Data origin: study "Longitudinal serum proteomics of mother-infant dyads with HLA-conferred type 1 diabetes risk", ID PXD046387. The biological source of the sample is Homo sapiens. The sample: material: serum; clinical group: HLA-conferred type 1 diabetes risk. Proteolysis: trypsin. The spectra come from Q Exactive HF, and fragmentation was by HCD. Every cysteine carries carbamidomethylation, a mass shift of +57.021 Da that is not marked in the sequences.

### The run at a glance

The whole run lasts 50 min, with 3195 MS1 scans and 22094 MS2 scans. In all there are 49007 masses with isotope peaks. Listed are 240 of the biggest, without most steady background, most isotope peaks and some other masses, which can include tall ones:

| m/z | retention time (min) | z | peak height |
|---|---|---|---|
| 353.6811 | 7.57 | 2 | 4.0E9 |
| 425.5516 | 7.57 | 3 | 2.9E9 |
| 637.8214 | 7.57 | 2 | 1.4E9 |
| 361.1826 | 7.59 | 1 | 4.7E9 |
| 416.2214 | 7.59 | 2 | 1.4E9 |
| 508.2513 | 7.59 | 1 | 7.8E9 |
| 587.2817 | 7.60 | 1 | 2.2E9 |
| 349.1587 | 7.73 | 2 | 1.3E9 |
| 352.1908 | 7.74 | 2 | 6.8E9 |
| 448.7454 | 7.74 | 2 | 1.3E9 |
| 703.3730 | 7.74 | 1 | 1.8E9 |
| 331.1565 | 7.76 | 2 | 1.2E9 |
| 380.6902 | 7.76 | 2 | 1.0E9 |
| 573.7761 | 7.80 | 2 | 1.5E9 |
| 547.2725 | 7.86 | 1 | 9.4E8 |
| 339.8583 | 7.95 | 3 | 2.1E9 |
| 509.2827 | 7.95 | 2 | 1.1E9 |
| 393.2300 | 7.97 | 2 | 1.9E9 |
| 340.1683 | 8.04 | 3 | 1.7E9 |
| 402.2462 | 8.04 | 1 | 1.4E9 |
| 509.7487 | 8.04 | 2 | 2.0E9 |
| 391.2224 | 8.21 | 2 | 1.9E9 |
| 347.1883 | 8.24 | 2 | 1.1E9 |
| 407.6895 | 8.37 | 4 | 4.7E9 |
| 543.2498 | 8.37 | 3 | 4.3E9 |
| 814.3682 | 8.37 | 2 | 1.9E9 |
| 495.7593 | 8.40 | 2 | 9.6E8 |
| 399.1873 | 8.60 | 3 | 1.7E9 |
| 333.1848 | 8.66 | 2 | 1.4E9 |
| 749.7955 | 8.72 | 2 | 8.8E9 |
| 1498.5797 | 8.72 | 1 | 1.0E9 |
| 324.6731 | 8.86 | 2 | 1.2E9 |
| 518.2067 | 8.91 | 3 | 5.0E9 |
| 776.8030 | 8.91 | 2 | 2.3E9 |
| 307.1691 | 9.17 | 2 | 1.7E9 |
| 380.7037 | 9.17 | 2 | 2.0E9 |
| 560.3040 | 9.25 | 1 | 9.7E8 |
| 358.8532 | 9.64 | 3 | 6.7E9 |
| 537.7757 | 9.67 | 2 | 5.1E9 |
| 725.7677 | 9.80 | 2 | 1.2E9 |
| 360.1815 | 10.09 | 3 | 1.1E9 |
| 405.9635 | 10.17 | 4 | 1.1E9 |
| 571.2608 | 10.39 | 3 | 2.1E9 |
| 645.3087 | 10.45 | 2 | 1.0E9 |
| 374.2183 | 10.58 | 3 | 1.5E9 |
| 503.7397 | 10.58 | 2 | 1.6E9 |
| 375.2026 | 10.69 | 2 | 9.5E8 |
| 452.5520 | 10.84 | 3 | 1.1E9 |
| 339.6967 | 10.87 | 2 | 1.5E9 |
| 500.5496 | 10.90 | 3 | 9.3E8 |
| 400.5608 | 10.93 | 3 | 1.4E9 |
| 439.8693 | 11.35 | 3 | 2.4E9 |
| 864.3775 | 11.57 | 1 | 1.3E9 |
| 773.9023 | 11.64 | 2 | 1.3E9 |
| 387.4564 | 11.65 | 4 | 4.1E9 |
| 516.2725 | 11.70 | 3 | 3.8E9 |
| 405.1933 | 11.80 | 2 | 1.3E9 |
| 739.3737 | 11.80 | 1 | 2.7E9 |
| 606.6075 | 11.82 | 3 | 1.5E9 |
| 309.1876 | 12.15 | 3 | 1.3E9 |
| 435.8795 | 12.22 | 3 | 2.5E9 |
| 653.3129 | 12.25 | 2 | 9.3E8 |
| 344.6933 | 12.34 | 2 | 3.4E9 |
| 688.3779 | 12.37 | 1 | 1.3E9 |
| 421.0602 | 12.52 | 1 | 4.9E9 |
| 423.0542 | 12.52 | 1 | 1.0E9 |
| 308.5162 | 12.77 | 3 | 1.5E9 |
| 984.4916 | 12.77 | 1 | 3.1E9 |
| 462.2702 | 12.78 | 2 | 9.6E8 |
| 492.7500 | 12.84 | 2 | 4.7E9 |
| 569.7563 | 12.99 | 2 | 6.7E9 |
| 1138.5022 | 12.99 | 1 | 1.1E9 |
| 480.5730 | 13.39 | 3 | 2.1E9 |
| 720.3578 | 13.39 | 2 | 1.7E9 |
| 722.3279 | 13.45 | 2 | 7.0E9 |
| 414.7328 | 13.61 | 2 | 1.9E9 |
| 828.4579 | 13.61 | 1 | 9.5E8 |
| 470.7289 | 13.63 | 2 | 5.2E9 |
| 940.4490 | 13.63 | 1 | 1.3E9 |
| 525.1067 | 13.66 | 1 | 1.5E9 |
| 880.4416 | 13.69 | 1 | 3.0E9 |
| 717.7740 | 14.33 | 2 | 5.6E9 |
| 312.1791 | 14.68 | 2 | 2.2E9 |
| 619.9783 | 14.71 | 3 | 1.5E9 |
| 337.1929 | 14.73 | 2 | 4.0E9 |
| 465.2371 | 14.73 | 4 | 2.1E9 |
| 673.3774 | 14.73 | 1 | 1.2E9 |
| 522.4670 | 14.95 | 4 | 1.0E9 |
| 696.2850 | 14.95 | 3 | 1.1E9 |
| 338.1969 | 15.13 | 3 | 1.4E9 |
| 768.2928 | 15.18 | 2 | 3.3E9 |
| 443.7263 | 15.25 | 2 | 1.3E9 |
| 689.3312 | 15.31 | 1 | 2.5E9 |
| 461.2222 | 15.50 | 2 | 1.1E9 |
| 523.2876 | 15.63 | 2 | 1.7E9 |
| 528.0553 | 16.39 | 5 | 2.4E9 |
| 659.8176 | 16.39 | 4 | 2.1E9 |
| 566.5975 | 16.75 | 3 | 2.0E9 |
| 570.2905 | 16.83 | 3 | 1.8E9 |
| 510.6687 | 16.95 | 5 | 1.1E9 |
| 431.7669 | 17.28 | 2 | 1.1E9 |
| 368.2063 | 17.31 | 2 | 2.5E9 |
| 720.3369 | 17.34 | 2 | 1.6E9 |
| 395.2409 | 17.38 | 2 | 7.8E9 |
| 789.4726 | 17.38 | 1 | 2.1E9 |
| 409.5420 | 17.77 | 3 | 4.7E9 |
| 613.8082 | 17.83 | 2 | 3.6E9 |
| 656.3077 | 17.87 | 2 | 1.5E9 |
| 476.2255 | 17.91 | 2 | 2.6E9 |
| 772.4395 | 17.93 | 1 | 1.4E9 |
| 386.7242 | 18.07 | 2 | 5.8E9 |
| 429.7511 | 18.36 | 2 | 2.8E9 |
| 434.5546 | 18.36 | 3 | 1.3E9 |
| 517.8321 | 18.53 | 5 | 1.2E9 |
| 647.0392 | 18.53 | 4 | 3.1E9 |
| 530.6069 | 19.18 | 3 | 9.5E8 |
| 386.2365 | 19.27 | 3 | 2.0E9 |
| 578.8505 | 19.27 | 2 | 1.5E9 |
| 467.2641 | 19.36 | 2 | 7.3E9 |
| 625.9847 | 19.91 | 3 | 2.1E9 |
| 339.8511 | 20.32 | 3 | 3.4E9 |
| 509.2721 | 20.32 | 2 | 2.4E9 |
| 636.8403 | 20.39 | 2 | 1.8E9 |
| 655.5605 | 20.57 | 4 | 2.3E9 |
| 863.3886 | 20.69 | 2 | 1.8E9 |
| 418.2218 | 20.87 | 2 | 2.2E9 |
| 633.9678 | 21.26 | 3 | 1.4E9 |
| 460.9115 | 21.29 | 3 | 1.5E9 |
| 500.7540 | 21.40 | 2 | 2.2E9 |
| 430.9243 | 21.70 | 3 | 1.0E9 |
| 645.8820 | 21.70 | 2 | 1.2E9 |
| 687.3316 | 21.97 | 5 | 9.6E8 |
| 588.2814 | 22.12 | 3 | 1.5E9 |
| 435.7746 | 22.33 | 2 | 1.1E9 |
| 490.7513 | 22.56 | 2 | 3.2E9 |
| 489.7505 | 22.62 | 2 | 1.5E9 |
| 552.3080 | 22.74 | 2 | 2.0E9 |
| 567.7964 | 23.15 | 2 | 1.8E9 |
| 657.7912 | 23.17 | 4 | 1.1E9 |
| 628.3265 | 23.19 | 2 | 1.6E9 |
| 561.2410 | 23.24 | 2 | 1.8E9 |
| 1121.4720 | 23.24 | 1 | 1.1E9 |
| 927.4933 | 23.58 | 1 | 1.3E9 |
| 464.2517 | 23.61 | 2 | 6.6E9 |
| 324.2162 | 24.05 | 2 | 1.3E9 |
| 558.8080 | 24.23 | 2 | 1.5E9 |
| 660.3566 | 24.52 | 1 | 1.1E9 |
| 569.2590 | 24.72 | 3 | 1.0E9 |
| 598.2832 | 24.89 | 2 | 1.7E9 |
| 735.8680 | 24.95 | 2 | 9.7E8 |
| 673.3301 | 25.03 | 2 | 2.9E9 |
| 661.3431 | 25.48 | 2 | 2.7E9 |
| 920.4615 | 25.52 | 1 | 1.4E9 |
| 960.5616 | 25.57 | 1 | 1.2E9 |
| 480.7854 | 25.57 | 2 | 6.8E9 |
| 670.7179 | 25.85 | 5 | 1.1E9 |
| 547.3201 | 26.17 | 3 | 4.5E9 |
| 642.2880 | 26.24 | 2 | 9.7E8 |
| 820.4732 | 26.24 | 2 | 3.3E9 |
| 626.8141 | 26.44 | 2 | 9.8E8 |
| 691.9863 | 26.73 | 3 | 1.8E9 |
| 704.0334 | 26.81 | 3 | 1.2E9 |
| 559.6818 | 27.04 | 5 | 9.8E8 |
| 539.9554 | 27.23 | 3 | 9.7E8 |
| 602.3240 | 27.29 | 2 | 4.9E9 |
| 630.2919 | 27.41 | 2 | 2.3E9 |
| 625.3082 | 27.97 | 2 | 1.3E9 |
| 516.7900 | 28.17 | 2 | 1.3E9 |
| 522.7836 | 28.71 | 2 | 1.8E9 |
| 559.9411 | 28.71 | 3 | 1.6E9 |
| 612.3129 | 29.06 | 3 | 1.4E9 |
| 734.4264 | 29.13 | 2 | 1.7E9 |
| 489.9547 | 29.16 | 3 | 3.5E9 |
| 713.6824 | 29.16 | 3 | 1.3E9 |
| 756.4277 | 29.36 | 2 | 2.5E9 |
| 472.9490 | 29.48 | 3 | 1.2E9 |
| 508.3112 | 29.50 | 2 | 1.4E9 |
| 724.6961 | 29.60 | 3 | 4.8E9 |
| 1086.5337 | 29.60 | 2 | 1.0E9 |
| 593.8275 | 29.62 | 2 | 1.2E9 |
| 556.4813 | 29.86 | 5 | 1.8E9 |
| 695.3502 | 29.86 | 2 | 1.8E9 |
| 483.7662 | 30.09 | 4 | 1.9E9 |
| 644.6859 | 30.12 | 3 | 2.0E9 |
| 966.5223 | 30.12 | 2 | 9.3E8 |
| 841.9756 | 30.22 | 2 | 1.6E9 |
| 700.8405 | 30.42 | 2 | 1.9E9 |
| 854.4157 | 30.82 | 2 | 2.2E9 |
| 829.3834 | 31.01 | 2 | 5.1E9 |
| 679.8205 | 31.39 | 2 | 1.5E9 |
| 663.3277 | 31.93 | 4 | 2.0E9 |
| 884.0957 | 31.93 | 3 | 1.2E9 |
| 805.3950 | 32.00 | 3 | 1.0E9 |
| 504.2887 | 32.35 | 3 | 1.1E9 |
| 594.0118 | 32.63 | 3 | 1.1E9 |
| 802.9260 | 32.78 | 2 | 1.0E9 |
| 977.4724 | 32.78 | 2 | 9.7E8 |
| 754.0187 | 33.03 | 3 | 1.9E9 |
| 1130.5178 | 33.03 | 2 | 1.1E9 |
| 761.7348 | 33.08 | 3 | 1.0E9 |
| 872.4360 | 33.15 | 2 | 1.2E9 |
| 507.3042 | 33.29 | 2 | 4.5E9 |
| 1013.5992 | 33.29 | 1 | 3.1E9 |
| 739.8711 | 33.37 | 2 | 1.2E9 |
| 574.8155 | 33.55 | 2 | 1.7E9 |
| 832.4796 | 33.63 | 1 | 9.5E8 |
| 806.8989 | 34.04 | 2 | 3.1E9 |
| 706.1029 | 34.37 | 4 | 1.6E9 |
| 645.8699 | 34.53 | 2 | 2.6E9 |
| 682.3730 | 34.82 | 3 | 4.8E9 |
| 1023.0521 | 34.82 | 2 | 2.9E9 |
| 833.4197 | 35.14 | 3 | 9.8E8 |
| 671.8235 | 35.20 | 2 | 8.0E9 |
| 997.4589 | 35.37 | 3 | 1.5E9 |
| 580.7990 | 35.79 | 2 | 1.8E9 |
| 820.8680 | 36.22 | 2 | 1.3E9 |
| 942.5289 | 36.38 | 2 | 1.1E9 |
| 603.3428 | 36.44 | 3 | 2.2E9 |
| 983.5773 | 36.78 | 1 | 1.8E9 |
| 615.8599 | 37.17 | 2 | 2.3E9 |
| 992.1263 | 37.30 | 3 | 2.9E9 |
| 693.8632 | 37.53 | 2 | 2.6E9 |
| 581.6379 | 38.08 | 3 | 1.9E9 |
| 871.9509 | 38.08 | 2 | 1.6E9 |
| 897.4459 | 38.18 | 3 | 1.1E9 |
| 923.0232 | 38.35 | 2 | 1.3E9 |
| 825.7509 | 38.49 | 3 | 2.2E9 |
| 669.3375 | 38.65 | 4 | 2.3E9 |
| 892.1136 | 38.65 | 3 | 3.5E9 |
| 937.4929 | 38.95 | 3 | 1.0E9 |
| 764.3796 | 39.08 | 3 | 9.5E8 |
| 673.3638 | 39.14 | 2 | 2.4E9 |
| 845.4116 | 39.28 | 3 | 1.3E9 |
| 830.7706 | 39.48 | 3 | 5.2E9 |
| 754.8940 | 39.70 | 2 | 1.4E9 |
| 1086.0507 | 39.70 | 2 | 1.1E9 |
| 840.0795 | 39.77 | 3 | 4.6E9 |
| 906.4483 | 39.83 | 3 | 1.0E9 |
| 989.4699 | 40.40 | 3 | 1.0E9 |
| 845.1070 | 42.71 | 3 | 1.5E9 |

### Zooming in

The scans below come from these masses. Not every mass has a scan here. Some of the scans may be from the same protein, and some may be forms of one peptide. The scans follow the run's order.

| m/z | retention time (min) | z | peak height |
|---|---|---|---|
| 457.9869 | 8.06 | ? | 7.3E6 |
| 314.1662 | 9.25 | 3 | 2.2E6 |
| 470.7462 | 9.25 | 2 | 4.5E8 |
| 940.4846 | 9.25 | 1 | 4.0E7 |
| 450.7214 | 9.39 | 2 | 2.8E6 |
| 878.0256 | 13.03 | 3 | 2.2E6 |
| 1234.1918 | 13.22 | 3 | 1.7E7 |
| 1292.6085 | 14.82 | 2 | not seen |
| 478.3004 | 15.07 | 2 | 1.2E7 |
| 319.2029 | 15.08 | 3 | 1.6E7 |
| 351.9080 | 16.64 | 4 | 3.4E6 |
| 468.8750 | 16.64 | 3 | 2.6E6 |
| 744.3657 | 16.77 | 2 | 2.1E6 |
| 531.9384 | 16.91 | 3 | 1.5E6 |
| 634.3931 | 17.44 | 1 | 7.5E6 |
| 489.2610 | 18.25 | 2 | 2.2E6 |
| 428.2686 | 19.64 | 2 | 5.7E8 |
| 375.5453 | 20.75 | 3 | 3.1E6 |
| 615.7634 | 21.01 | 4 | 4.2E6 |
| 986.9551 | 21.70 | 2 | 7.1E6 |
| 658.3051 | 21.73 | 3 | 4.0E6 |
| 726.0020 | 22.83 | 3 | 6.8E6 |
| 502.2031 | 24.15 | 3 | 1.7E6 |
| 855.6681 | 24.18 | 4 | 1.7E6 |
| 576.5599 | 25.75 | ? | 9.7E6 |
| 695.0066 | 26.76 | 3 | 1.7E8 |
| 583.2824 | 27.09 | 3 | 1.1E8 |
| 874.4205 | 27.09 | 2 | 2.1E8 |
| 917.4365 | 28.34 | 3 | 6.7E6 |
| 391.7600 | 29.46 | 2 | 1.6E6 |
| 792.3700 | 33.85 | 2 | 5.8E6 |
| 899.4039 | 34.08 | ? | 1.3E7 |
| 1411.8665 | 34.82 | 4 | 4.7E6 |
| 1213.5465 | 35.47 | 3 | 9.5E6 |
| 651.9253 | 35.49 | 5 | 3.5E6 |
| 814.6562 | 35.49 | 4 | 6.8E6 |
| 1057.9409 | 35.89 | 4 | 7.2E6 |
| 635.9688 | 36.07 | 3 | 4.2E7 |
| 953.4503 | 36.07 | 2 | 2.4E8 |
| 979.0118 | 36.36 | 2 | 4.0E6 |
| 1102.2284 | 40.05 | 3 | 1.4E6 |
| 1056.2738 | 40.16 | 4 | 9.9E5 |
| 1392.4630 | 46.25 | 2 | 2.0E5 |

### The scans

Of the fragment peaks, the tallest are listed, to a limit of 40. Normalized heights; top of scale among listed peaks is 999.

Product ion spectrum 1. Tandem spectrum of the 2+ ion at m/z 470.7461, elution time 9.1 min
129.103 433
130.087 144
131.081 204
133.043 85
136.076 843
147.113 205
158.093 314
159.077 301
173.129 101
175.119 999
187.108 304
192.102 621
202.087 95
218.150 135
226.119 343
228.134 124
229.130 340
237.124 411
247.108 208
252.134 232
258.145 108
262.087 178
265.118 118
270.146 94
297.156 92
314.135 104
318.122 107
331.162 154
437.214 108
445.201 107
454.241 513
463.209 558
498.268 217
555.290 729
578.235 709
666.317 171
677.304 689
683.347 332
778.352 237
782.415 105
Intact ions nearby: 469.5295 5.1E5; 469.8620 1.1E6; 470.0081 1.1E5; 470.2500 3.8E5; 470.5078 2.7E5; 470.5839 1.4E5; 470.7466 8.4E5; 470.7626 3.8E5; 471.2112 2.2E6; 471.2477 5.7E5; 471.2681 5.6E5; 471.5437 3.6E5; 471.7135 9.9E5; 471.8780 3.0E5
Peak identities:
y1 +R	175.12
y4 +PPE	498.27
y5 +G	555.29
y6 +Q	683.35
y7 +V	782.42
b2 +SA	159.08
b3 +V	258.15
y1-NH3	158.09
y6-NH3	666.32
a2	131.08
internal-GPP	252.13
Match: SAVQGPPER
Estimated confidence: firm
Source protein: Immunoglobulin heavy constant alpha 1 (IGHA1, P01876) (or a close relative)

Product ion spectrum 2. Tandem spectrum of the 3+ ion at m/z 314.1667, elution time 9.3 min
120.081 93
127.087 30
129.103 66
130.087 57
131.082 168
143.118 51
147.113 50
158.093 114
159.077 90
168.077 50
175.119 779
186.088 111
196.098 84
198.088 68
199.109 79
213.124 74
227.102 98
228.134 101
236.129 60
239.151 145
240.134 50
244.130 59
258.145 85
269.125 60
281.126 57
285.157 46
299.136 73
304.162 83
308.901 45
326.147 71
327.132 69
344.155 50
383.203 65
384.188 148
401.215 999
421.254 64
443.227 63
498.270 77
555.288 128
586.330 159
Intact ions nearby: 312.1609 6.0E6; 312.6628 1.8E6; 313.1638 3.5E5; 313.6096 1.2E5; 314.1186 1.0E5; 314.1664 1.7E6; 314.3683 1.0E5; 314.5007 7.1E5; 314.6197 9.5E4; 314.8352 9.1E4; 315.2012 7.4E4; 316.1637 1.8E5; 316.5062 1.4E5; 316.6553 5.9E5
The same neutral mass as scan 1, in a different charge state and at about the same time. The peaks in common include that scan's b2, b3, y1, y4 and y5.
Peak identities:
y1 +R	175.12
y2 +E	304.16
y3 +P	401.22
y4 +P	498.27
y5 +G	555.29
y8³⁺ +AVQ	285.16
b2 +SA	159.08
b3 +V	258.15
b5 +QG	443.23
y1-NH3	158.09
y3-H2O	383.20
y3-NH3	384.19
b3-H2O	240.13
a2	131.08
internal-QG	186.09
internal-PE-CO	199.11
internal-PE	227.10
internal-VQ	228.13
Match: SAVQGPPER
Estimated confidence: firm
Source protein: Immunoglobulin heavy constant alpha 1 (IGHA1, P01876) (or a close relative)

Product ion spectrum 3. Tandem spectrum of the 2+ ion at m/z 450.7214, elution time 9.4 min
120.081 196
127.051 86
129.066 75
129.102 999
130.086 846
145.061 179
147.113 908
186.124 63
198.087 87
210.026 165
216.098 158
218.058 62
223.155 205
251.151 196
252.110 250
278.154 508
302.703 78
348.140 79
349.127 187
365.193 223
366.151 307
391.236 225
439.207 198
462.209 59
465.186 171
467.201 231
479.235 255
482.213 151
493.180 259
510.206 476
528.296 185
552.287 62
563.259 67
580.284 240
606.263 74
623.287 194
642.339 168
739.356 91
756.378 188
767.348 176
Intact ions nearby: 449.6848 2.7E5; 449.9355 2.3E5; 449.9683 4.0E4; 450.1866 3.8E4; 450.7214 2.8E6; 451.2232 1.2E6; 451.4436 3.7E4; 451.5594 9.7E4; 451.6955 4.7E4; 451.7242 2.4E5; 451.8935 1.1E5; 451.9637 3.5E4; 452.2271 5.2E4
Peak identities:
y1 +K	147.11
y2 +M	278.15
y3 +I	391.24
y4 +H	528.30
y5 +N	642.34
y6 +N	756.38
b1 +[+43.0058]-T	145.06
b4 +NNH	510.21
b5 +I	623.29
y1-H2O	129.10
y1-NH3	130.09
y6-NH3	739.36
b4-NH3	493.18
b5-NH3	606.26
a4	482.21
internal-HI-CO	223.16
internal-HI	251.15
internal-NH	252.11
internal-NHI	365.19
internal-NNH	366.15
internal-NNHI	479.24
Match: [+43.0058]-TNNHIMK
Estimated confidence: good
Source protein: Heparin cofactor 2 (SERPIND1, P05546)

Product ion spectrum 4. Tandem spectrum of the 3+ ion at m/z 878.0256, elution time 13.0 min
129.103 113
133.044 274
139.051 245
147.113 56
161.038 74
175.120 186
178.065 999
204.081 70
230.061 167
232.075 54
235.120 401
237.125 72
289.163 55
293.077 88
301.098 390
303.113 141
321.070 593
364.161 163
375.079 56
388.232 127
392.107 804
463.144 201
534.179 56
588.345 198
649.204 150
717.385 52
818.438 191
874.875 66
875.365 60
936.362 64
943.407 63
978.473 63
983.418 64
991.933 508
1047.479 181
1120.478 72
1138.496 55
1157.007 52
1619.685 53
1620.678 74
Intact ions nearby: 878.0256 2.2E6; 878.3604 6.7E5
Peak identities:
y1 +K	147.11
b2 +CC	321.07
y1-H2O	129.10
a1	133.04
a2	293.08
Match: CCSTGCGRTCLGDIEGGRGGDCPK isolated at M+2
Estimated confidence: tentative
Source protein: WAP four-disulfide core domain protein 3 (WFDC3, Q8IUB2), if the peptide is right

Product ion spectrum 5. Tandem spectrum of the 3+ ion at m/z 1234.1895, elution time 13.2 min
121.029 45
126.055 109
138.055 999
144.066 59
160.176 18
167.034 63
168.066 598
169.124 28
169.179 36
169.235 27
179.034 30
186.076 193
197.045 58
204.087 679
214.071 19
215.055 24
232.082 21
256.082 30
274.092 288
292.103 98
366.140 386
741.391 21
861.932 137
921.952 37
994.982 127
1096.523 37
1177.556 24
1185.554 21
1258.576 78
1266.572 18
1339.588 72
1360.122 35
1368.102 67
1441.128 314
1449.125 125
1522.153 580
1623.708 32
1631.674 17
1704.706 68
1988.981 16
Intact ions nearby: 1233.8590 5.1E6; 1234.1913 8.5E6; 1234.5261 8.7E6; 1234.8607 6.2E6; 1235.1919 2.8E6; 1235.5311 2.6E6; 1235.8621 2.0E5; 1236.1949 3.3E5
Peak identities: -
Match: no reliable match

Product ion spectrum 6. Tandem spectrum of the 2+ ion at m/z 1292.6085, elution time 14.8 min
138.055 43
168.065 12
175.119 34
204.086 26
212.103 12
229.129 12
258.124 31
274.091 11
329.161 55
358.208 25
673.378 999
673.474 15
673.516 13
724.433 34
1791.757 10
Peak identities: -
Match: unknown

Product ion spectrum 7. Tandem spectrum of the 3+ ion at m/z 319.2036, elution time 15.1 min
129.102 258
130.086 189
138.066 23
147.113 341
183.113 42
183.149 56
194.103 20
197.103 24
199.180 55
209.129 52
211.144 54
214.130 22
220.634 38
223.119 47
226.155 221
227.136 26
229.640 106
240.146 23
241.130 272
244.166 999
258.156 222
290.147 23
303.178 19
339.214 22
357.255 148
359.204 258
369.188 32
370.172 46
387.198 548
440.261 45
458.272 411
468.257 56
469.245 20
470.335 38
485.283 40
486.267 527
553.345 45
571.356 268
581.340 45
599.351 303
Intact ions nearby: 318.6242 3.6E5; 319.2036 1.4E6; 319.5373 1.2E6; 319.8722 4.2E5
Peak identities:
y1 +K	147.11
y2 +P	244.17
y4 +LL	470.34
b2 +TR	258.16
b3 +E	387.20
b3²⁺	194.10
b4 +V	486.27
b5 +L	599.35
y1-H2O	129.10
y1-NH3	130.09
y2-H2O	226.16
y2-NH3	227.14
b2-H2O	240.15
b2-NH3	241.13
b3-H2O	369.19
b3-NH3	370.17
b4-H2O	468.26
b4-NH3	469.25
b5-H2O	581.34
a3	359.20
a4	458.27
a5	571.36
internal-LP-CO	183.15
internal-LP	211.14
Match: TREVLLPK
Estimated confidence: firm
Source protein: Heparin cofactor 2 (SERPIND1, P05546)

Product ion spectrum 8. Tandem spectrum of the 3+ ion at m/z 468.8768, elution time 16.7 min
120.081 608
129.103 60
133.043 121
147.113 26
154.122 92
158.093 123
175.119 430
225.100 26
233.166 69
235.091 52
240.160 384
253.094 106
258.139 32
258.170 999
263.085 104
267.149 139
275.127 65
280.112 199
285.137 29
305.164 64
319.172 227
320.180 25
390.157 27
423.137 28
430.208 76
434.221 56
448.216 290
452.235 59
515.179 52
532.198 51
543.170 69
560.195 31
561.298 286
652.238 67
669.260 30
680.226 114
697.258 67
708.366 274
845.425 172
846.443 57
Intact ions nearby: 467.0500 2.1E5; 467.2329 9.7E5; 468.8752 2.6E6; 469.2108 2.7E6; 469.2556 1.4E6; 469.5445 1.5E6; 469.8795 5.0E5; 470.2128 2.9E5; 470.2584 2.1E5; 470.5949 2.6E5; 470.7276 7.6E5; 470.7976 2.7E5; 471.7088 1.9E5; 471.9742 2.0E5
Peak identities:
y1 +R	175.12
y3 +GS	319.17
y4 +E	448.22
y5 +L	561.30
y6 +F	708.37
y7 +H	845.43
b3 +CFD	423.14
b4 +H	560.20
b5 +H	697.26
y1-NH3	158.09
y4-H2O	430.21
a1	133.04
a2	280.11
a4	532.20
a5	669.26
internal-DH-CO	225.10
internal-DH	253.09
internal-HH	275.13
internal-HF	285.14
imm F	120.08
Match: CFDHHFLEGSR
Estimated confidence: firm
Source protein: Coagulation factor XIII B chain (F13B, P05160)

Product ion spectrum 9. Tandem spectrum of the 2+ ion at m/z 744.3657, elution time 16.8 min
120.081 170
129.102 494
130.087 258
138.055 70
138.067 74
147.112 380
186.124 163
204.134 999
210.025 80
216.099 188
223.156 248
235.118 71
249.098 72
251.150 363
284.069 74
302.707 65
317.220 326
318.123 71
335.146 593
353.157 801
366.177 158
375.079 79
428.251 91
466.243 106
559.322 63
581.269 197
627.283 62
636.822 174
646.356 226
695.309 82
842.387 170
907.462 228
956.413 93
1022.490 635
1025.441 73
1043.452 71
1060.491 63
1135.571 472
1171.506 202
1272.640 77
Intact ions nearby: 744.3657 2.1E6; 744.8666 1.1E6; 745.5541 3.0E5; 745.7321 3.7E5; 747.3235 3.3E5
Peak identities:
y1 +K	147.11
y2 +G	204.13
y3 +I	317.22
y5 +NQ	559.32
y6 +S	646.36
y8 +NF	907.46
y9 +D	1022.49
y10 +L	1135.57
y11 +H	1272.64
y11²⁺	636.82
b2 +SQ	216.10
b3 +H	353.16
b4 +L	466.24
b5 +D	581.27
b6 +N	695.31
b7 +F	842.39
b9 +SN	1043.45
b10 +Q	1171.51
y1-H2O	129.10
y1-NH3	130.09
y2-H2O	186.12
y4-NH3	428.25
b3-H2O	335.15
b9-H2O	1025.44
internal-HL-CO	223.16
internal-HL	251.15
internal-HLD	366.18
imm F	120.08
Match: SQHLDNFSNQIGK
Estimated confidence: firm
Source protein: Coagulation factor V (F5, P12259)

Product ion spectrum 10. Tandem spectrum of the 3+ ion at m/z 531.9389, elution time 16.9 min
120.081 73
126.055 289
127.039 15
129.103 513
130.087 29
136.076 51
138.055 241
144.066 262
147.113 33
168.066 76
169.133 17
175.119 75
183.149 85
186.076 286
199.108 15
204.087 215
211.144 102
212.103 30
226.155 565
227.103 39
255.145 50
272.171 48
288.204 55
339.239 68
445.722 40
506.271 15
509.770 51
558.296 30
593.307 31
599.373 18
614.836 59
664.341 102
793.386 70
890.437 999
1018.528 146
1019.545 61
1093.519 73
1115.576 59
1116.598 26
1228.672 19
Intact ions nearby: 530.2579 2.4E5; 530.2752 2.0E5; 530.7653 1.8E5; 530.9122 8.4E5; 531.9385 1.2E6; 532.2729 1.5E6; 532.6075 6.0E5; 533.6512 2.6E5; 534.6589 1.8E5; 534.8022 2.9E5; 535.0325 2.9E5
Peak identities:
y1 +R	175.12
y2 +P	272.17
y4 +FS	506.27
y5 +S	593.31
y6 +A	664.34
y7 +E	793.39
y8 +P	890.44
y8²⁺	445.72
y9 +K	1018.53
y9²⁺	509.77
y10 +P	1115.58
y10²⁺	558.30
b2 +IP	211.14
b3 +K	339.24
y2-NH3	255.15
a2	183.15
HexNAc fragment oxonium	138.06
HexNAc fragment oxonium	144.07
HexNAc-2H2O oxonium	168.07
HexNAc-H2O oxonium	186.08
HexNAc oxonium	204.09
Y0²⁺	614.84
Y0	1228.67
internal-PE-CO	199.11
internal-PK	226.16
internal-PE	227.10
imm F	120.08
Match: IPKPEASFSPR, carrying O-linked sugar of composition HexNAc1Hex1 (+365.132 Da) at an undetermined site
Estimated confidence: good
Source protein: Inter-alpha-trypsin inhibitor heavy chain H4 (ITIH4, Q14624)

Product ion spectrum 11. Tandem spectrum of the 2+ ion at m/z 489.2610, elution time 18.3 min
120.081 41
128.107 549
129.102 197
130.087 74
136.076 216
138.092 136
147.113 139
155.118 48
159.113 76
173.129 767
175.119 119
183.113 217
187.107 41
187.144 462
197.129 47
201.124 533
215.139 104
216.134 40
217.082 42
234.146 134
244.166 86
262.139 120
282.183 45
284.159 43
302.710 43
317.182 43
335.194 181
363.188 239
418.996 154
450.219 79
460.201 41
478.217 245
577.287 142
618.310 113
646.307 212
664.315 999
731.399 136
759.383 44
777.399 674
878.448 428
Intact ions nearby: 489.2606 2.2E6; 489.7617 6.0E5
Peak identities:
y1 +K	147.11
y2 +S	234.15
y3 +T[+27.9949]	363.19
y4 +D	478.22
y5 +V	577.29
y6 +S	664.32
y7 +I	777.40
y8 +T	878.45
b2 +VT	201.12
y1-H2O	129.10
y1-NH3	130.09
y2-H2O	216.13
y4-H2O	460.20
y6-H2O	646.31
y7-H2O	759.38
b2-H2O	183.11
a2	173.13
internal-SV-CO	159.11
internal-SV	187.11
internal-TI-CO	187.14
internal-TI-H2O	197.13
internal-TI	215.14
internal-T[+27.9949]S	217.08
Match: VTISVDT[+27.9949]SK
Estimated confidence: tentative
Also possible: VTISVDTS[+27.9949]K - speculative
Source protein: Immunoglobulin heavy variable 4-38-2 (IGHV4-38-2, P0DP08) (or a close relative), if the peptide is right

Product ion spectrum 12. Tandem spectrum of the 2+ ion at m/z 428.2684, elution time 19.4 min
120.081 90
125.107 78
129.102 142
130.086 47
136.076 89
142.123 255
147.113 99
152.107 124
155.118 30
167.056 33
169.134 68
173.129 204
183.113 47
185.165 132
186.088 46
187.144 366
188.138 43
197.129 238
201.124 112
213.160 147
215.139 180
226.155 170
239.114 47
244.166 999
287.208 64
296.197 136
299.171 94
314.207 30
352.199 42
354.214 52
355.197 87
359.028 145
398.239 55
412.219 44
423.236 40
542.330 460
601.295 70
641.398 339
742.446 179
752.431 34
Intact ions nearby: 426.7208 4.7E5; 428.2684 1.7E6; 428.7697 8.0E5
Peak identities:
y1 +K	147.11
y5	542.33
y7 +SI	742.45
b2 +IS	201.12
b3 +I	314.21
y1-H2O	129.10
y1-NH3	130.09
b2-H2O	183.11
b3-H2O	296.20
a2	173.13
Match: ISIN[-17.0265]KAVK
Estimated confidence: tentative
Source protein: Cation channel sperm-associated targeting subunit tau (C2CD6, Q53TS8), if the peptide is right

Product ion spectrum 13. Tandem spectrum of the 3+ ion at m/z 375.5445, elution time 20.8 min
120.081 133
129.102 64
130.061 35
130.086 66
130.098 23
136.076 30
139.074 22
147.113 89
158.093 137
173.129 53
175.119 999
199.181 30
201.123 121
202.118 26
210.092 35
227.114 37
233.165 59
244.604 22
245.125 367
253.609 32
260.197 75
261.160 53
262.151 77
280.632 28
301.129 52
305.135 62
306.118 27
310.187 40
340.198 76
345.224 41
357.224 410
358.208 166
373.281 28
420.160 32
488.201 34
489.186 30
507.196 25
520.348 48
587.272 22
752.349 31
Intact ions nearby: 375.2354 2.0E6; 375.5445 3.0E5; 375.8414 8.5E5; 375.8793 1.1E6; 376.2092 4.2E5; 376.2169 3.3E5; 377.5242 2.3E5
Peak identities:
y1 +K	147.11
y2 +L	260.20
y3 +L	373.28
y4 +F	520.35
b6	752.35
y1-H2O	129.10
y1-NH3	130.09
b5-H2O	587.27
imm F	120.08
Match: MLSCLFLLK
Estimated confidence: good
Source protein: WAP four-disulfide core domain protein 3 (WFDC3, Q8IUB2)

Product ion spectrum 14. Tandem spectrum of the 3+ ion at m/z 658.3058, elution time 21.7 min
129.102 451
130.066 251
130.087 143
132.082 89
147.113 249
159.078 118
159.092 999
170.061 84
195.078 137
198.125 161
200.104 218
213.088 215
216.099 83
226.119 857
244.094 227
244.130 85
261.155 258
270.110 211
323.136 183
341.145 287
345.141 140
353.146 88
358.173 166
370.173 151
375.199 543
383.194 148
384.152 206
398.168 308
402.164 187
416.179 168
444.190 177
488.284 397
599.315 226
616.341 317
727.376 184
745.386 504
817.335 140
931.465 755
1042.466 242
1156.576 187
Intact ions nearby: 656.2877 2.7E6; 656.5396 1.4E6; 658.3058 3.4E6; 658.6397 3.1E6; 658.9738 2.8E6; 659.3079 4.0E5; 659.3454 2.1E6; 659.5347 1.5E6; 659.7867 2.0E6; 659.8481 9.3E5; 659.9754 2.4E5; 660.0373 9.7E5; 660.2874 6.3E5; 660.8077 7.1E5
Peak identities:
y1 +K	147.11
y2 +N	261.16
y3 +N	375.20
y4 +L	488.28
y5 +Q	616.34
y6 +E	745.39
y7 +W	931.47
y9 +PQ	1156.58
b3 +GGE	244.09
b4 +T	345.14
b5 +A	416.18
b9	817.34
y1-H2O	129.10
y1-NH3	130.09
y2-NH3	244.13
y3-NH3	358.17
y5-NH3	599.32
y6-H2O	727.38
b5-H2O	398.17
a3	216.10
internal-SA	159.08
internal-PQ-CO	198.13
internal-AQ	200.10
internal-DP	213.09
internal-PQ	226.12
internal-DPQ	341.15
internal-QSAD	402.16
internal-QWE	444.19
imm W	159.09
Match: GGETAQSADPQWEQLNNK
Estimated confidence: firm
Source protein: Heparin cofactor 2 (SERPIND1, P05546)

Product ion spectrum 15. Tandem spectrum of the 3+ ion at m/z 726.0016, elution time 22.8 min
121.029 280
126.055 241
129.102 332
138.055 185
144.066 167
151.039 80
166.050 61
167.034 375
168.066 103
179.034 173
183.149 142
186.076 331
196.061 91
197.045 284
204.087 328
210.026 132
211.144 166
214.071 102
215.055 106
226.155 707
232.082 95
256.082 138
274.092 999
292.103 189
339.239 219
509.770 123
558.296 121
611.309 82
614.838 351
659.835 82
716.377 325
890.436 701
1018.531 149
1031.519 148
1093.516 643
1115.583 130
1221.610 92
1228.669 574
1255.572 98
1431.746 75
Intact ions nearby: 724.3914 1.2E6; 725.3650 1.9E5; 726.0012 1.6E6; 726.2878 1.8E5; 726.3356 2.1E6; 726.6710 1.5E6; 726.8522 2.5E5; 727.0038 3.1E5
Peak identities: -
Match: unassigned

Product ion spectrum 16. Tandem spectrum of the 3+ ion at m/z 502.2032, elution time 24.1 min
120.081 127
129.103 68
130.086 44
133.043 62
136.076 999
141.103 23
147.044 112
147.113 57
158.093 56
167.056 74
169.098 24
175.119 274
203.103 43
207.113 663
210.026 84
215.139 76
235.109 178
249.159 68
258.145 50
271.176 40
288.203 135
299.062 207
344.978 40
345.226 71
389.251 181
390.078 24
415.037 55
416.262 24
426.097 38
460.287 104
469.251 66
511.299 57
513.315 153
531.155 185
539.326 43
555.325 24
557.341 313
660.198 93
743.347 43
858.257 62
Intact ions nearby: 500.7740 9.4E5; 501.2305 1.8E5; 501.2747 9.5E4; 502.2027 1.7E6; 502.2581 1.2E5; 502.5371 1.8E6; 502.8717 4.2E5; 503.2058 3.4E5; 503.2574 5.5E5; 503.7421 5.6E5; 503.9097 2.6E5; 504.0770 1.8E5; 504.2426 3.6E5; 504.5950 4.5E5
Peak identities:
y1 +R	175.12
y2 +L	288.20
y3 +T	389.25
y4 +A	460.29
y5 +P	557.34
b2 +AY	235.11
y1-NH3	158.09
y2-NH3	271.18
y5-H2O	539.33
a2	207.11
internal-PA-CO	141.10
internal-PA	169.10
internal-TL	215.14
imm C(cam)	133.04
imm Y	136.08
Match: AYLEEECPATLR plus an iron(III) ion in place of three protons (+52.911 Da), site not determined
Estimated confidence: good
Source protein: Zinc-alpha-2-glycoprotein (AZGP1, P25311)

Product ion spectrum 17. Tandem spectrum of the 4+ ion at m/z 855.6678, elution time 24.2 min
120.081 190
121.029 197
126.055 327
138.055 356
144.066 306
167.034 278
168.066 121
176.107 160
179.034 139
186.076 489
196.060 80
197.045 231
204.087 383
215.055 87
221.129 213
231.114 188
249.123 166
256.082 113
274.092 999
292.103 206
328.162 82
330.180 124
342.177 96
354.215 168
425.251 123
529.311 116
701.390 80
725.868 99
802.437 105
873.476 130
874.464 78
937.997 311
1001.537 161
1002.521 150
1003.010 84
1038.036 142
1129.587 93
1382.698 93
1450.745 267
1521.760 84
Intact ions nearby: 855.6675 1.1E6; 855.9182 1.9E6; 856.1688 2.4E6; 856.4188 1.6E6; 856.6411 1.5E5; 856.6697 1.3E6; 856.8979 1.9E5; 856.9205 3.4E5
Peak identities: -
Match: no confident match

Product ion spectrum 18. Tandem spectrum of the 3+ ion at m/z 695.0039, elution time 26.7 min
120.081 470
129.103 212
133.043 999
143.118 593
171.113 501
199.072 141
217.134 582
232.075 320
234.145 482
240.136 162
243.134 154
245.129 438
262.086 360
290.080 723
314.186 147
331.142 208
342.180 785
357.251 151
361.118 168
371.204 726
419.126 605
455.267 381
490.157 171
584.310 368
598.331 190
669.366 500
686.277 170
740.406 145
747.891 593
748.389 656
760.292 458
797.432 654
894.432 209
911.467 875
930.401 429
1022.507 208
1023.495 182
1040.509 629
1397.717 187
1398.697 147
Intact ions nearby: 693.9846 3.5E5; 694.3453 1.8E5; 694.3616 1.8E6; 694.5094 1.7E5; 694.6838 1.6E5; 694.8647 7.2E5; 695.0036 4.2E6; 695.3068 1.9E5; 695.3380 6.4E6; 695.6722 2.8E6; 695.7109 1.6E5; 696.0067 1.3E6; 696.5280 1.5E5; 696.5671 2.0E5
Peak identities:
y2 +SK	234.15
y3 +H	371.20
y5 +NL	598.33
y6 +A	669.37
y7 +A	740.41
y8 +G	797.43
y9 +N	911.47
y10 +E	1040.51
y13 +PFI	1397.72
y14²⁺ +P	747.89
b2 +VA	171.11
b3 +C	331.14
b6 +EEP	686.28
b8 +PF	930.40
y1-H2O	129.10
y9-NH3	894.43
y10-H2O	1022.51
y10-NH3	1023.50
a2	143.12
internal-PF-CO	217.13
internal-AC	232.08
internal-IE	243.13
internal-PF	245.13
internal-CE-CO	262.09
internal-CE	290.08
internal-PPF	342.18
internal-ACE	361.12
internal-CEE	419.13
internal-PPFI	455.27
internal-ACEE	490.16
internal-PPFIE	584.31
imm F	120.08
imm C(cam)	133.04
y14²⁺ iso1	748.39
Match: VACEEPPFIENGAANLHSK
Estimated confidence: firm
Source protein: Coagulation factor XIII B chain (F13B, P05160)

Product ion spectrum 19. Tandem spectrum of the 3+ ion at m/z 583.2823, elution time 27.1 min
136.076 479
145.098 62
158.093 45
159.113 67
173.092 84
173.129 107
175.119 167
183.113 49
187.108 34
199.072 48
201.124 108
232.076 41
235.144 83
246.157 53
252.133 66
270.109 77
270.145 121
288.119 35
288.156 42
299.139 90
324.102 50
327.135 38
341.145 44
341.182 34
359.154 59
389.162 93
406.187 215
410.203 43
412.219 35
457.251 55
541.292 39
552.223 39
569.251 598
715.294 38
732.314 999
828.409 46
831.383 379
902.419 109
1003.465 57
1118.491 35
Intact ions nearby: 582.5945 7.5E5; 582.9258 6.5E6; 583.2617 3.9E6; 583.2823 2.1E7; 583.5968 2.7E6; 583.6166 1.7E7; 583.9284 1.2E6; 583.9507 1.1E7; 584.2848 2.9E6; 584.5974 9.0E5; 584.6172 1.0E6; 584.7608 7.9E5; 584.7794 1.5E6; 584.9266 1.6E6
Peak identities:
y1 +R	175.12
y2 +A	246.16
y3 +C	406.19
y4 +Y	569.25
y5 +Y	732.31
y6 +V	831.38
y7 +A	902.42
y8 +T	1003.47
y9 +D	1118.49
b2 +LS	201.12
b3 +S	288.16
y1-NH3	158.09
y3-NH3	389.16
y4-NH3	552.22
y5-NH3	715.29
b2-H2O	183.11
b3-H2O	270.15
b9-H2O	828.41
a2	173.13
internal-TA-CO	145.10
internal-SV-CO	159.11
internal-TA	173.09
internal-SV	187.11
internal-CA	232.08
internal-ADT-H2O	270.11
internal-ADT	288.12
internal-YY-CO	299.14
internal-YC	324.10
internal-YY	327.14
internal-TAAD	359.15
imm Y	136.08
Match: LSSVTAADTAVYYCAR
Estimated confidence: firm
Source protein: Immunoglobulin heavy variable 4-38-2 (IGHV4-38-2, P0DP08) (or a close relative)

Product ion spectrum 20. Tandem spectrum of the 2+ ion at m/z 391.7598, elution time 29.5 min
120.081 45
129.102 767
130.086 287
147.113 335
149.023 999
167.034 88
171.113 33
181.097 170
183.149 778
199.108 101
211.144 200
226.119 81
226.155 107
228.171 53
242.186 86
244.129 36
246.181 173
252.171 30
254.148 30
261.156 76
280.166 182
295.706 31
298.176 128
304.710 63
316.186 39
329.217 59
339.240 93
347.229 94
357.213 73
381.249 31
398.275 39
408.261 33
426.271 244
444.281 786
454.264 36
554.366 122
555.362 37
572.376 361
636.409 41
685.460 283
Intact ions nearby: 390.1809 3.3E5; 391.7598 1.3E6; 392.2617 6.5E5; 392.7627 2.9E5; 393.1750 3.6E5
Peak identities:
y1 +K	147.11
y6	685.46
b2 +PK	226.16
b4 +SL	426.27
b6 +LP	636.41
y1-H2O	129.10
y1-NH3	130.09
y3-H2O	339.24
b4-H2O	408.26
a4	398.28
Match: PKSLLPK
Estimated confidence: fair

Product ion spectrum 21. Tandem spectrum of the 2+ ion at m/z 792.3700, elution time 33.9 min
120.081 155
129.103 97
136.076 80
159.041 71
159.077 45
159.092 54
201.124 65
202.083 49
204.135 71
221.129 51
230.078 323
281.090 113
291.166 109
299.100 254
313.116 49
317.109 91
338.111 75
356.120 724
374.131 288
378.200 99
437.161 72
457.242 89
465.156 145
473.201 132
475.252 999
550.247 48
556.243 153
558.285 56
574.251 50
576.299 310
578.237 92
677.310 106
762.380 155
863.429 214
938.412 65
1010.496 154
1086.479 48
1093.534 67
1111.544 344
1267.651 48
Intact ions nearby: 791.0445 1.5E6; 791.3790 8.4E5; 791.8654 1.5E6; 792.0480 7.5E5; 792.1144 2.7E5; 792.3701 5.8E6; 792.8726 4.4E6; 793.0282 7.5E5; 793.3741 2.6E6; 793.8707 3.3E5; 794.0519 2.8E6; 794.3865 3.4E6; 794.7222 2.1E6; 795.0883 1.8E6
Peak identities:
y2 +GK	204.14
y3 +S	291.17
y4 +S	378.20
y5 +P	475.25
y6 +T	576.30
y7 +W	762.38
y8 +T	863.43
y9 +F	1010.50
y10 +T	1111.54
y12 +GV	1267.65
b1 +[+43.0058]-D	159.04
b2 +A	230.08
b3 +S	317.11
b4 +G	374.13
b5 +V	473.20
b6 +T	574.25
y1-H2O	129.10
y5-H2O	457.24
y6-H2O	558.29
y10-H2O	1093.53
b3-H2O	299.10
b4-H2O	356.12
b6-H2O	556.24
a2	202.08
internal-AS	159.08
internal-VT	201.12
imm F	120.08
imm W	159.09
Match: [+43.0058]-DASGVTFTWTPSSGK
Estimated confidence: good
Source protein: Immunoglobulin heavy constant alpha 1 (IGHA1, P01876)

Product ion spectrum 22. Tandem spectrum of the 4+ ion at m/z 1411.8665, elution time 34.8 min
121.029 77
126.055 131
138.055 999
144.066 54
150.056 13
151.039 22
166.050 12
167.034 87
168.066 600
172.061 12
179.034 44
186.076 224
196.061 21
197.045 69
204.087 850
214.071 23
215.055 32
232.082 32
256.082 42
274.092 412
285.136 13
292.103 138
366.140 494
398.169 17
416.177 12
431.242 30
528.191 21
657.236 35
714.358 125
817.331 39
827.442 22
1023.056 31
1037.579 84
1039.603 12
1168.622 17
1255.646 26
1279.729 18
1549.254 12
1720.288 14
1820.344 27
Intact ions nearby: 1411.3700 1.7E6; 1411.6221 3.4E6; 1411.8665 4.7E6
Peak identities: -
Match: no confident match

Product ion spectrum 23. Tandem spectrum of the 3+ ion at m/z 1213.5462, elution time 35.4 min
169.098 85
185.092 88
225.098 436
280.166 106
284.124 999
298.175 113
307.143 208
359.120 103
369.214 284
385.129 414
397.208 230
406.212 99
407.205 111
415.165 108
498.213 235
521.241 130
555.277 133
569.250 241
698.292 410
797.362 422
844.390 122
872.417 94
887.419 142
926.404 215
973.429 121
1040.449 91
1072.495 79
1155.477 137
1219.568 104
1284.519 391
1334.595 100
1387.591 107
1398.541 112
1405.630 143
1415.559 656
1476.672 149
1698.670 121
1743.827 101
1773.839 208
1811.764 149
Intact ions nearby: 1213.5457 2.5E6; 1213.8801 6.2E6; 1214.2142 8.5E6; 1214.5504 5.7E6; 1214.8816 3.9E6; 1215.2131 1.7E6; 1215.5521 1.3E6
Peak identities: -
Match: no peptide assigned

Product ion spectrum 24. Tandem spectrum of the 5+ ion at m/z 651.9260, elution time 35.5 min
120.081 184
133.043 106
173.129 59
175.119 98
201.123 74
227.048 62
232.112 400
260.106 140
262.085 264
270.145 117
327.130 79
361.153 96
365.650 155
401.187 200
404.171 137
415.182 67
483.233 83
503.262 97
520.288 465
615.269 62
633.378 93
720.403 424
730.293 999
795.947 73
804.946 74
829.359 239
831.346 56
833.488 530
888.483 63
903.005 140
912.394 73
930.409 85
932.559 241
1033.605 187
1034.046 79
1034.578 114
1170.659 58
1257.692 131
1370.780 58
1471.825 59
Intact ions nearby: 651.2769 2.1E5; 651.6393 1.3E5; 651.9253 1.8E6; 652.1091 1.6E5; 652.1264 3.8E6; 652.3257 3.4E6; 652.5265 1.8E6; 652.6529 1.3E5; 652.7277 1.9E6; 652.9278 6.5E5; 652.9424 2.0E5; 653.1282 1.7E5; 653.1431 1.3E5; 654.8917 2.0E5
Peak identities:
y1 +R	175.12
y4 +PTF	520.29
y5 +L	633.38
y6 +S	720.40
y7 +I	833.49
y8 +V	932.56
y9 +T	1033.61
y10 +H	1170.66
y11 +S	1257.69
y12 +I	1370.78
y13 +T	1471.83
y14²⁺ +H	804.95
y16²⁺ +PV	903.01
y18²⁺ +FD	1034.05
b3 +SCR	404.17
b5 +PN	615.27
b6 +D	730.29
b6²⁺	365.65
b7 +V	829.36
b7²⁺	415.18
b8 +T	930.41
y4-NH3	503.26
y14-H2O²⁺	795.95
b8-H2O	912.39
internal-VT-CO	173.13
internal-VT	201.12
internal-CV-CO	232.11
internal-CV	260.11
internal-TC	262.09
internal-PND	327.13
internal-VTC	361.15
internal-RPND	483.23
imm F	120.08
imm C(cam)	133.04
Match: SCRPNDVTCVFDPVHTISHTVISLPTFR
Estimated confidence: firm
Source protein: Fibulin-1 (FBLN1, P23142)

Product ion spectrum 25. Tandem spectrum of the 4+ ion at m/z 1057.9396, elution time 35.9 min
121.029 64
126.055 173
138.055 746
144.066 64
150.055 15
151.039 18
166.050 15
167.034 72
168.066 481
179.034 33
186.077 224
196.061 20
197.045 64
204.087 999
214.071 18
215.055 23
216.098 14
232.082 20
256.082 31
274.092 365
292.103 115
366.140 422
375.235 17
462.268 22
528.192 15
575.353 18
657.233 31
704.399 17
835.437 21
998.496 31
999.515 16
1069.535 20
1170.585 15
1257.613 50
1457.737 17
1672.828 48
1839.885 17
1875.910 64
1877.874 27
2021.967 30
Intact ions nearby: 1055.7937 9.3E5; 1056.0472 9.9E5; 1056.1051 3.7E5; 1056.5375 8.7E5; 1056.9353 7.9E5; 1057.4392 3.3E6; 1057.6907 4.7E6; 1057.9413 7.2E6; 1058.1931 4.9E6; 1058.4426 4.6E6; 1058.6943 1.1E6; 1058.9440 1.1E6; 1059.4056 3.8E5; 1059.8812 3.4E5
Peak identities:
y3 +SLR	375.24
y4 +S	462.27
y5 +L	575.35
y6 +E	704.40
y7 +M	835.44
y8 +Y	998.50
y9 +A	1069.54
y10 +T	1170.59
y11 +S	1257.61
y13 +SI	1457.74
b2 +NT	216.10
HexNAc fragment oxonium	138.06
HexNAc fragment oxonium	144.07
HexNAc-2H2O oxonium	168.07
HexNAc-H2O oxonium	186.08
HexNAc oxonium	204.09
NeuAc-H2O oxonium	274.09
NeuAc oxonium	292.10
HexHexNAc oxonium	366.14
Hex2HexNAc oxonium	528.19
HexHexNAcNeuAc oxonium	657.23
Y0	1672.83
Y1	1875.91
Y1+Fuc	2021.97
Match: N[+2553.9097]TSISTAYMELSSLR isolated at M+2
Estimated confidence: good
Source protein: Immunoglobulin heavy variable 1-8 (IGHV1-8, P0DP01)

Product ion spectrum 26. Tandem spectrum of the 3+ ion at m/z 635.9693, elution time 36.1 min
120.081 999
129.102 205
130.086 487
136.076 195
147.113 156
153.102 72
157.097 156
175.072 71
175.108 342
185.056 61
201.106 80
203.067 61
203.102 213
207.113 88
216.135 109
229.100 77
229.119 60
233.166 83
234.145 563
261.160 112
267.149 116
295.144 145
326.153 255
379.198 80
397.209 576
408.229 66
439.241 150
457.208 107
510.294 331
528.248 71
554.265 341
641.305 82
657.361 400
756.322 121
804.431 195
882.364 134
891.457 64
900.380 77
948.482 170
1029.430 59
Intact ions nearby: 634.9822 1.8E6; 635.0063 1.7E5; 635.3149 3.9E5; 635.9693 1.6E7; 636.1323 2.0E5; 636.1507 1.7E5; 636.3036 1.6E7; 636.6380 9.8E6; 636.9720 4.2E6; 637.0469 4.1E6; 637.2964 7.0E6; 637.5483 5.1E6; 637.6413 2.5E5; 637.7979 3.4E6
Peak identities:
y1 +K	147.11
y2 +S	234.15
y4 +LY	510.29
y5 +F	657.36
y6 +F	804.43
y7 +S	891.46
y8 +G	948.48
b2 +TT	203.10
b4 +PP	397.21
b5 +M	528.25
y1-H2O	129.10
y1-NH3	130.09
y2-H2O	216.14
b4-H2O	379.20
a2	175.11
internal-DS-CO	175.07
internal-DS-H2O	185.06
internal-PM-CO	201.11
internal-DS	203.07
internal-PM	229.10
internal-LD	229.12
internal-FL-CO	233.17
internal-FL	261.16
internal-FF-CO	267.15
internal-FF	295.14
internal-PPM	326.15
internal-FFL	408.23
internal-PPML	439.24
internal-PPMLD	554.27
imm F	120.08
imm Y	136.08
Match: TTPPMLDSDGSFFLYSK
Estimated confidence: firm
Source protein: Immunoglobulin heavy constant gamma 2 (IGHG2, P01859) (or a close relative)

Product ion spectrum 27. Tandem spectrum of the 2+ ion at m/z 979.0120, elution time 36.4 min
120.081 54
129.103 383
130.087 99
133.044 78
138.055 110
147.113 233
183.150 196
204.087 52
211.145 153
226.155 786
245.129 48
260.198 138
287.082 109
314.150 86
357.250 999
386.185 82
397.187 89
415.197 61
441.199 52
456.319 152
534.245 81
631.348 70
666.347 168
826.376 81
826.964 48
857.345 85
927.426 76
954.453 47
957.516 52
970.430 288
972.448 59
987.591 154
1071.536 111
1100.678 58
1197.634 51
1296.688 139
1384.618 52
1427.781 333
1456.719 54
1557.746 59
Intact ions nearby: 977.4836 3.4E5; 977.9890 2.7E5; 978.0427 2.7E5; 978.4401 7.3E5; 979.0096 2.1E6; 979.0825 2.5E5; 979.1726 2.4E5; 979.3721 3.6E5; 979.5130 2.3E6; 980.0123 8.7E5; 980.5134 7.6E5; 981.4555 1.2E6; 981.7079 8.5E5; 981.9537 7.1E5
Peak identities:
y1 +K	147.11
y2 +L	260.20
y3 +P	357.25
y4 +V	456.32
y9	987.59
y10 +L	1100.68
y13 +PDD	1427.78
y15²⁺ +PK	826.96
b7	857.35
b8 +L	970.43
b9²⁺ +P	534.25
y1-H2O	129.10
y1-NH3	130.09
b2-H2O	287.08
b12-H2O	1384.62
internal-LP-CO	183.15
internal-LP	211.15
internal-PK	226.16
internal-PF	245.13
internal-CPK	386.19
internal-PDDL	441.20
internal-PFSTVV	631.35
internal-PKPDDL	666.35
imm F	120.08
imm C(cam)	133.04
Match: [+43.0058]-TCPKPDDLPFSTVVPLK
Estimated confidence: good
Source protein: Beta-2-glycoprotein 1 (APOH, P02749)

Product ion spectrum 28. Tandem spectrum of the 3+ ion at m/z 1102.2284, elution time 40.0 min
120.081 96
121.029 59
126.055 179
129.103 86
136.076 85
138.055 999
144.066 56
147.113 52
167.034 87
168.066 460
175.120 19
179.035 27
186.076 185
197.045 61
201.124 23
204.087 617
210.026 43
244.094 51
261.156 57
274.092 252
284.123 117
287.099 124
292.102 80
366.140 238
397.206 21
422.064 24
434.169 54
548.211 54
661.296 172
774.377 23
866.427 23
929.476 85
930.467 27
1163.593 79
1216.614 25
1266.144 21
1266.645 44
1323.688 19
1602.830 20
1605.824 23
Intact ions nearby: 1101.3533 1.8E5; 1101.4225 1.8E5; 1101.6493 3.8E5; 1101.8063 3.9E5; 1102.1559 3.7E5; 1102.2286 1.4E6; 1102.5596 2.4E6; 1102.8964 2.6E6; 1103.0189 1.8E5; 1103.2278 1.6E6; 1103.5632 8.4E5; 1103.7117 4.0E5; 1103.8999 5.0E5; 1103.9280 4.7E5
Peak identities:
y1 +K	147.11
y2 +N	261.16
y9	929.48
y22²⁺	1216.61
y23²⁺ +V	1266.14
b2 +[+43.0058]-DQ	287.10
b3 +F	434.17
b4 +N	548.21
b5 +L	661.30
b6 +I	774.38
y1-H2O	129.10
imm F	120.08
y23²⁺ iso1	1266.65
Match: [+43.0058]-DQFNLIVFSTEATQWRPSLVPASAENVNK
Estimated confidence: speculative
Source protein: Inter-alpha-trypsin inhibitor heavy chain H4 (ITIH4, Q14624), if the peptide is right

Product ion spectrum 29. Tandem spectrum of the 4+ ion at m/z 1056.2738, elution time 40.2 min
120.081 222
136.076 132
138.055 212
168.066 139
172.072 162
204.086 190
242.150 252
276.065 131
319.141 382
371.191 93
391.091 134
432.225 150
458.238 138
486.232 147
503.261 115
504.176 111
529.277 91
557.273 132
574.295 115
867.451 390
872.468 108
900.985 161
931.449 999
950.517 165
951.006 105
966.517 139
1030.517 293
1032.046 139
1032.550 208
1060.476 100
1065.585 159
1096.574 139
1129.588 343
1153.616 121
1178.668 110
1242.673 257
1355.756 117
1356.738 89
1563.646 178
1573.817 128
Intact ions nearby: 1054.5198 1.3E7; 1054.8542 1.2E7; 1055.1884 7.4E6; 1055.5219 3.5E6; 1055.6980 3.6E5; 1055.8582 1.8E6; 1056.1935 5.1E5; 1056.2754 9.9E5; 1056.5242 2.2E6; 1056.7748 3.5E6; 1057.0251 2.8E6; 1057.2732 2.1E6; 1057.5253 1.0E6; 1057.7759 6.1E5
Peak identities:
y8	931.45
y9 +V	1030.52
y10 +V	1129.59
y11 +I	1242.67
y12 +L	1355.76
y14 +SM	1573.82
y16²⁺ +GI	872.47
y17²⁺ +G	900.99
y18²⁺ +V	950.52
y19²⁺ +Y	1032.05
y20²⁺ +E	1096.57
b2 +GN	172.07
b3 +F	319.14
b4 +L	432.23
b5 +A	503.26
b6 +A	574.30
b10	1060.48
b14	1563.65
y8-CH4SO	867.45
y9-CH4SO	966.52
y10-CH4SO	1065.59
y11-CH4SO	1178.67
b5-NH3	486.23
b6-NH3	557.27
internal-LQ	242.15
internal-DC	276.07
internal-QEL	371.19
internal-DCD	391.09
internal-LDCD	504.18
imm F	120.08
imm Y	136.08
y19²⁺ iso1	1032.55
Match: GNFLAANDQELDCDILQLEYVGGISMLIVVPHKM[+15.9949]SGMK
Estimated confidence: tentative
Also possible: GNFLAANDQELDCDILQLEYVGGISMLIVVPHKMSGM[+15.9949]K - tentative
Source protein: Heparin cofactor 2 (SERPIND1, P05546)

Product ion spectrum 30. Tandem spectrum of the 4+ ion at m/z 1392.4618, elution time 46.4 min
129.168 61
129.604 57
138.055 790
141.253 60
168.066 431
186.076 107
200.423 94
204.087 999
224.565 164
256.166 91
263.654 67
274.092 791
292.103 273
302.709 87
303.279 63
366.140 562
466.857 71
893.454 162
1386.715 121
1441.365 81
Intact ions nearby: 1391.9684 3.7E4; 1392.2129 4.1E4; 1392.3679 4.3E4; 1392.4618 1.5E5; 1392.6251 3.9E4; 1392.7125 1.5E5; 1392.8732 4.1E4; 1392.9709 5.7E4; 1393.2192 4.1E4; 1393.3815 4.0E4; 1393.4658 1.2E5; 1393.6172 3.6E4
Peak identities: -
Match: no peptide assigned

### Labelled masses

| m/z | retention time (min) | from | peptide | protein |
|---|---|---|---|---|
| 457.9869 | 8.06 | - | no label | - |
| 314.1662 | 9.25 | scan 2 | SAVQGPPER | IGHA1 (or a close relative) |
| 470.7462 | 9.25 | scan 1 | SAVQGPPER | IGHA1 (or a close relative) |
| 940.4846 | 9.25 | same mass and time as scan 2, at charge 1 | SAVQGPPER | IGHA1 (or a close relative) |
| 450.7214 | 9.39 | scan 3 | [+43.0058]-TNNHIMK | SERPIND1 |
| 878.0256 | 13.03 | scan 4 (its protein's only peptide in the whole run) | CCSTGCGRTCLGDIEGGRGGDCPK isolated at M+2 (only a guess) | WFDC3, if the peptide is right (rests on one peptide) |
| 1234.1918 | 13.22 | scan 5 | no label | - |
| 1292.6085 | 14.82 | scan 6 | no label | - |
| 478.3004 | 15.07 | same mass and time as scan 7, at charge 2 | TREVLLPK | SERPIND1 |
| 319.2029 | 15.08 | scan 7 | TREVLLPK | SERPIND1 |
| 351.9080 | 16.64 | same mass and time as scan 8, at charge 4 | CFDHHFLEGSR | F13B |
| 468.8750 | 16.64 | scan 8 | CFDHHFLEGSR | F13B |
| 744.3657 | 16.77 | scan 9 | SQHLDNFSNQIGK | F5 |
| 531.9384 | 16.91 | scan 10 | IPKPEASFSPR with O-linked sugar of composition HexNAc1Hex1 (+365.132 Da) (unlocalised) | ITIH4 |
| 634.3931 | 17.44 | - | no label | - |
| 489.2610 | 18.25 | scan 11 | VTISVDT[+27.9949]SK (uncertain) | IGHV4-38-2 (or a close relative), if the peptide is right |
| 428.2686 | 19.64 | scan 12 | ISIN[-17.0265]KAVK (only a guess) | C2CD6, if the peptide is right |
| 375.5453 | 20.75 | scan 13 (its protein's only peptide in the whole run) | MLSCLFLLK | WFDC3 (rests on one peptide) |
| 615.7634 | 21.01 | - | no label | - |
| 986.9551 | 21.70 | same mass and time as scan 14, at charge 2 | GGETAQSADPQWEQLNNK | SERPIND1 |
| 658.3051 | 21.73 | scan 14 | GGETAQSADPQWEQLNNK | SERPIND1 |
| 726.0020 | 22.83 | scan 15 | no label | - |
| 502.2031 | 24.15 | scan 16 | AYLEEECPATLR plus an iron(III) ion in place of three protons (+52.911 Da), site not determined | AZGP1 |
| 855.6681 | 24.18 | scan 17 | no label | - |
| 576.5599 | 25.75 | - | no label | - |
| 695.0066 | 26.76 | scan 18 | VACEEPPFIENGAANLHSK | F13B |
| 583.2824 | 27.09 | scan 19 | LSSVTAADTAVYYCAR | IGHV4-38-2 (or a close relative) |
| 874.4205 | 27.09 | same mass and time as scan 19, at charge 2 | LSSVTAADTAVYYCAR | IGHV4-38-2 (or a close relative) |
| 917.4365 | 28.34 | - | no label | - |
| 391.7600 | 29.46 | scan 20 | PKSLLPK (uncertain) | - |
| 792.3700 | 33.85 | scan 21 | [+43.0058]-DASGVTFTWTPSSGK | IGHA1 |
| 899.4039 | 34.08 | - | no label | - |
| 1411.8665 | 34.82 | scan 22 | no label | - |
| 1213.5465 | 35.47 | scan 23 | no label | - |
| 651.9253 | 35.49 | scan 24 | SCRPNDVTCVFDPVHTISHTVISLPTFR | FBLN1 |
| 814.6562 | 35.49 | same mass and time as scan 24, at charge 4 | SCRPNDVTCVFDPVHTISHTVISLPTFR | FBLN1 |
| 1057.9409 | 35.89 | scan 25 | N[+2553.9097]TSISTAYMELSSLR isolated at M+2 | IGHV1-8 |
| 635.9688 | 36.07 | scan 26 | TTPPMLDSDGSFFLYSK | IGHG2 (or a close relative) |
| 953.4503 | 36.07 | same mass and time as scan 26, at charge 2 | TTPPMLDSDGSFFLYSK | IGHG2 (or a close relative) |
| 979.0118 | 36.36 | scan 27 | [+43.0058]-TCPKPDDLPFSTVVPLK | APOH |
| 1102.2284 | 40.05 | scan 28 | [+43.0058]-DQFNLIVFSTEATQWRPSLVPASAENVNK (only a guess) | ITIH4, if the peptide is right |
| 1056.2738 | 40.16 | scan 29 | GNFLAANDQELDCDILQLEYVGGISMLIVVPHKM[+15.9949]SGMK (site uncertain) | SERPIND1 |
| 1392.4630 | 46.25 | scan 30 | no label | - |

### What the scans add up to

- Scans 1, 2 and 21: 2 peptides of Immunoglobulin heavy constant alpha 1 (IGHA1, P01876). These scans cover residues 154-177 of its 398 residues. 1 of the peptides could also come from a close relative.
- Scans 3, 7, 14 and 29: 4 peptides of Heparin cofactor 2 (SERPIND1, P05546). These scans cover residues 31-48, 262-268, 330-367 and 389-396 of its 499 residues.
- Scans 8 and 18: 2 peptides of Coagulation factor XIII B chain (F13B, P05160). These scans cover residues 334-352 and 553-563 of its 661 residues.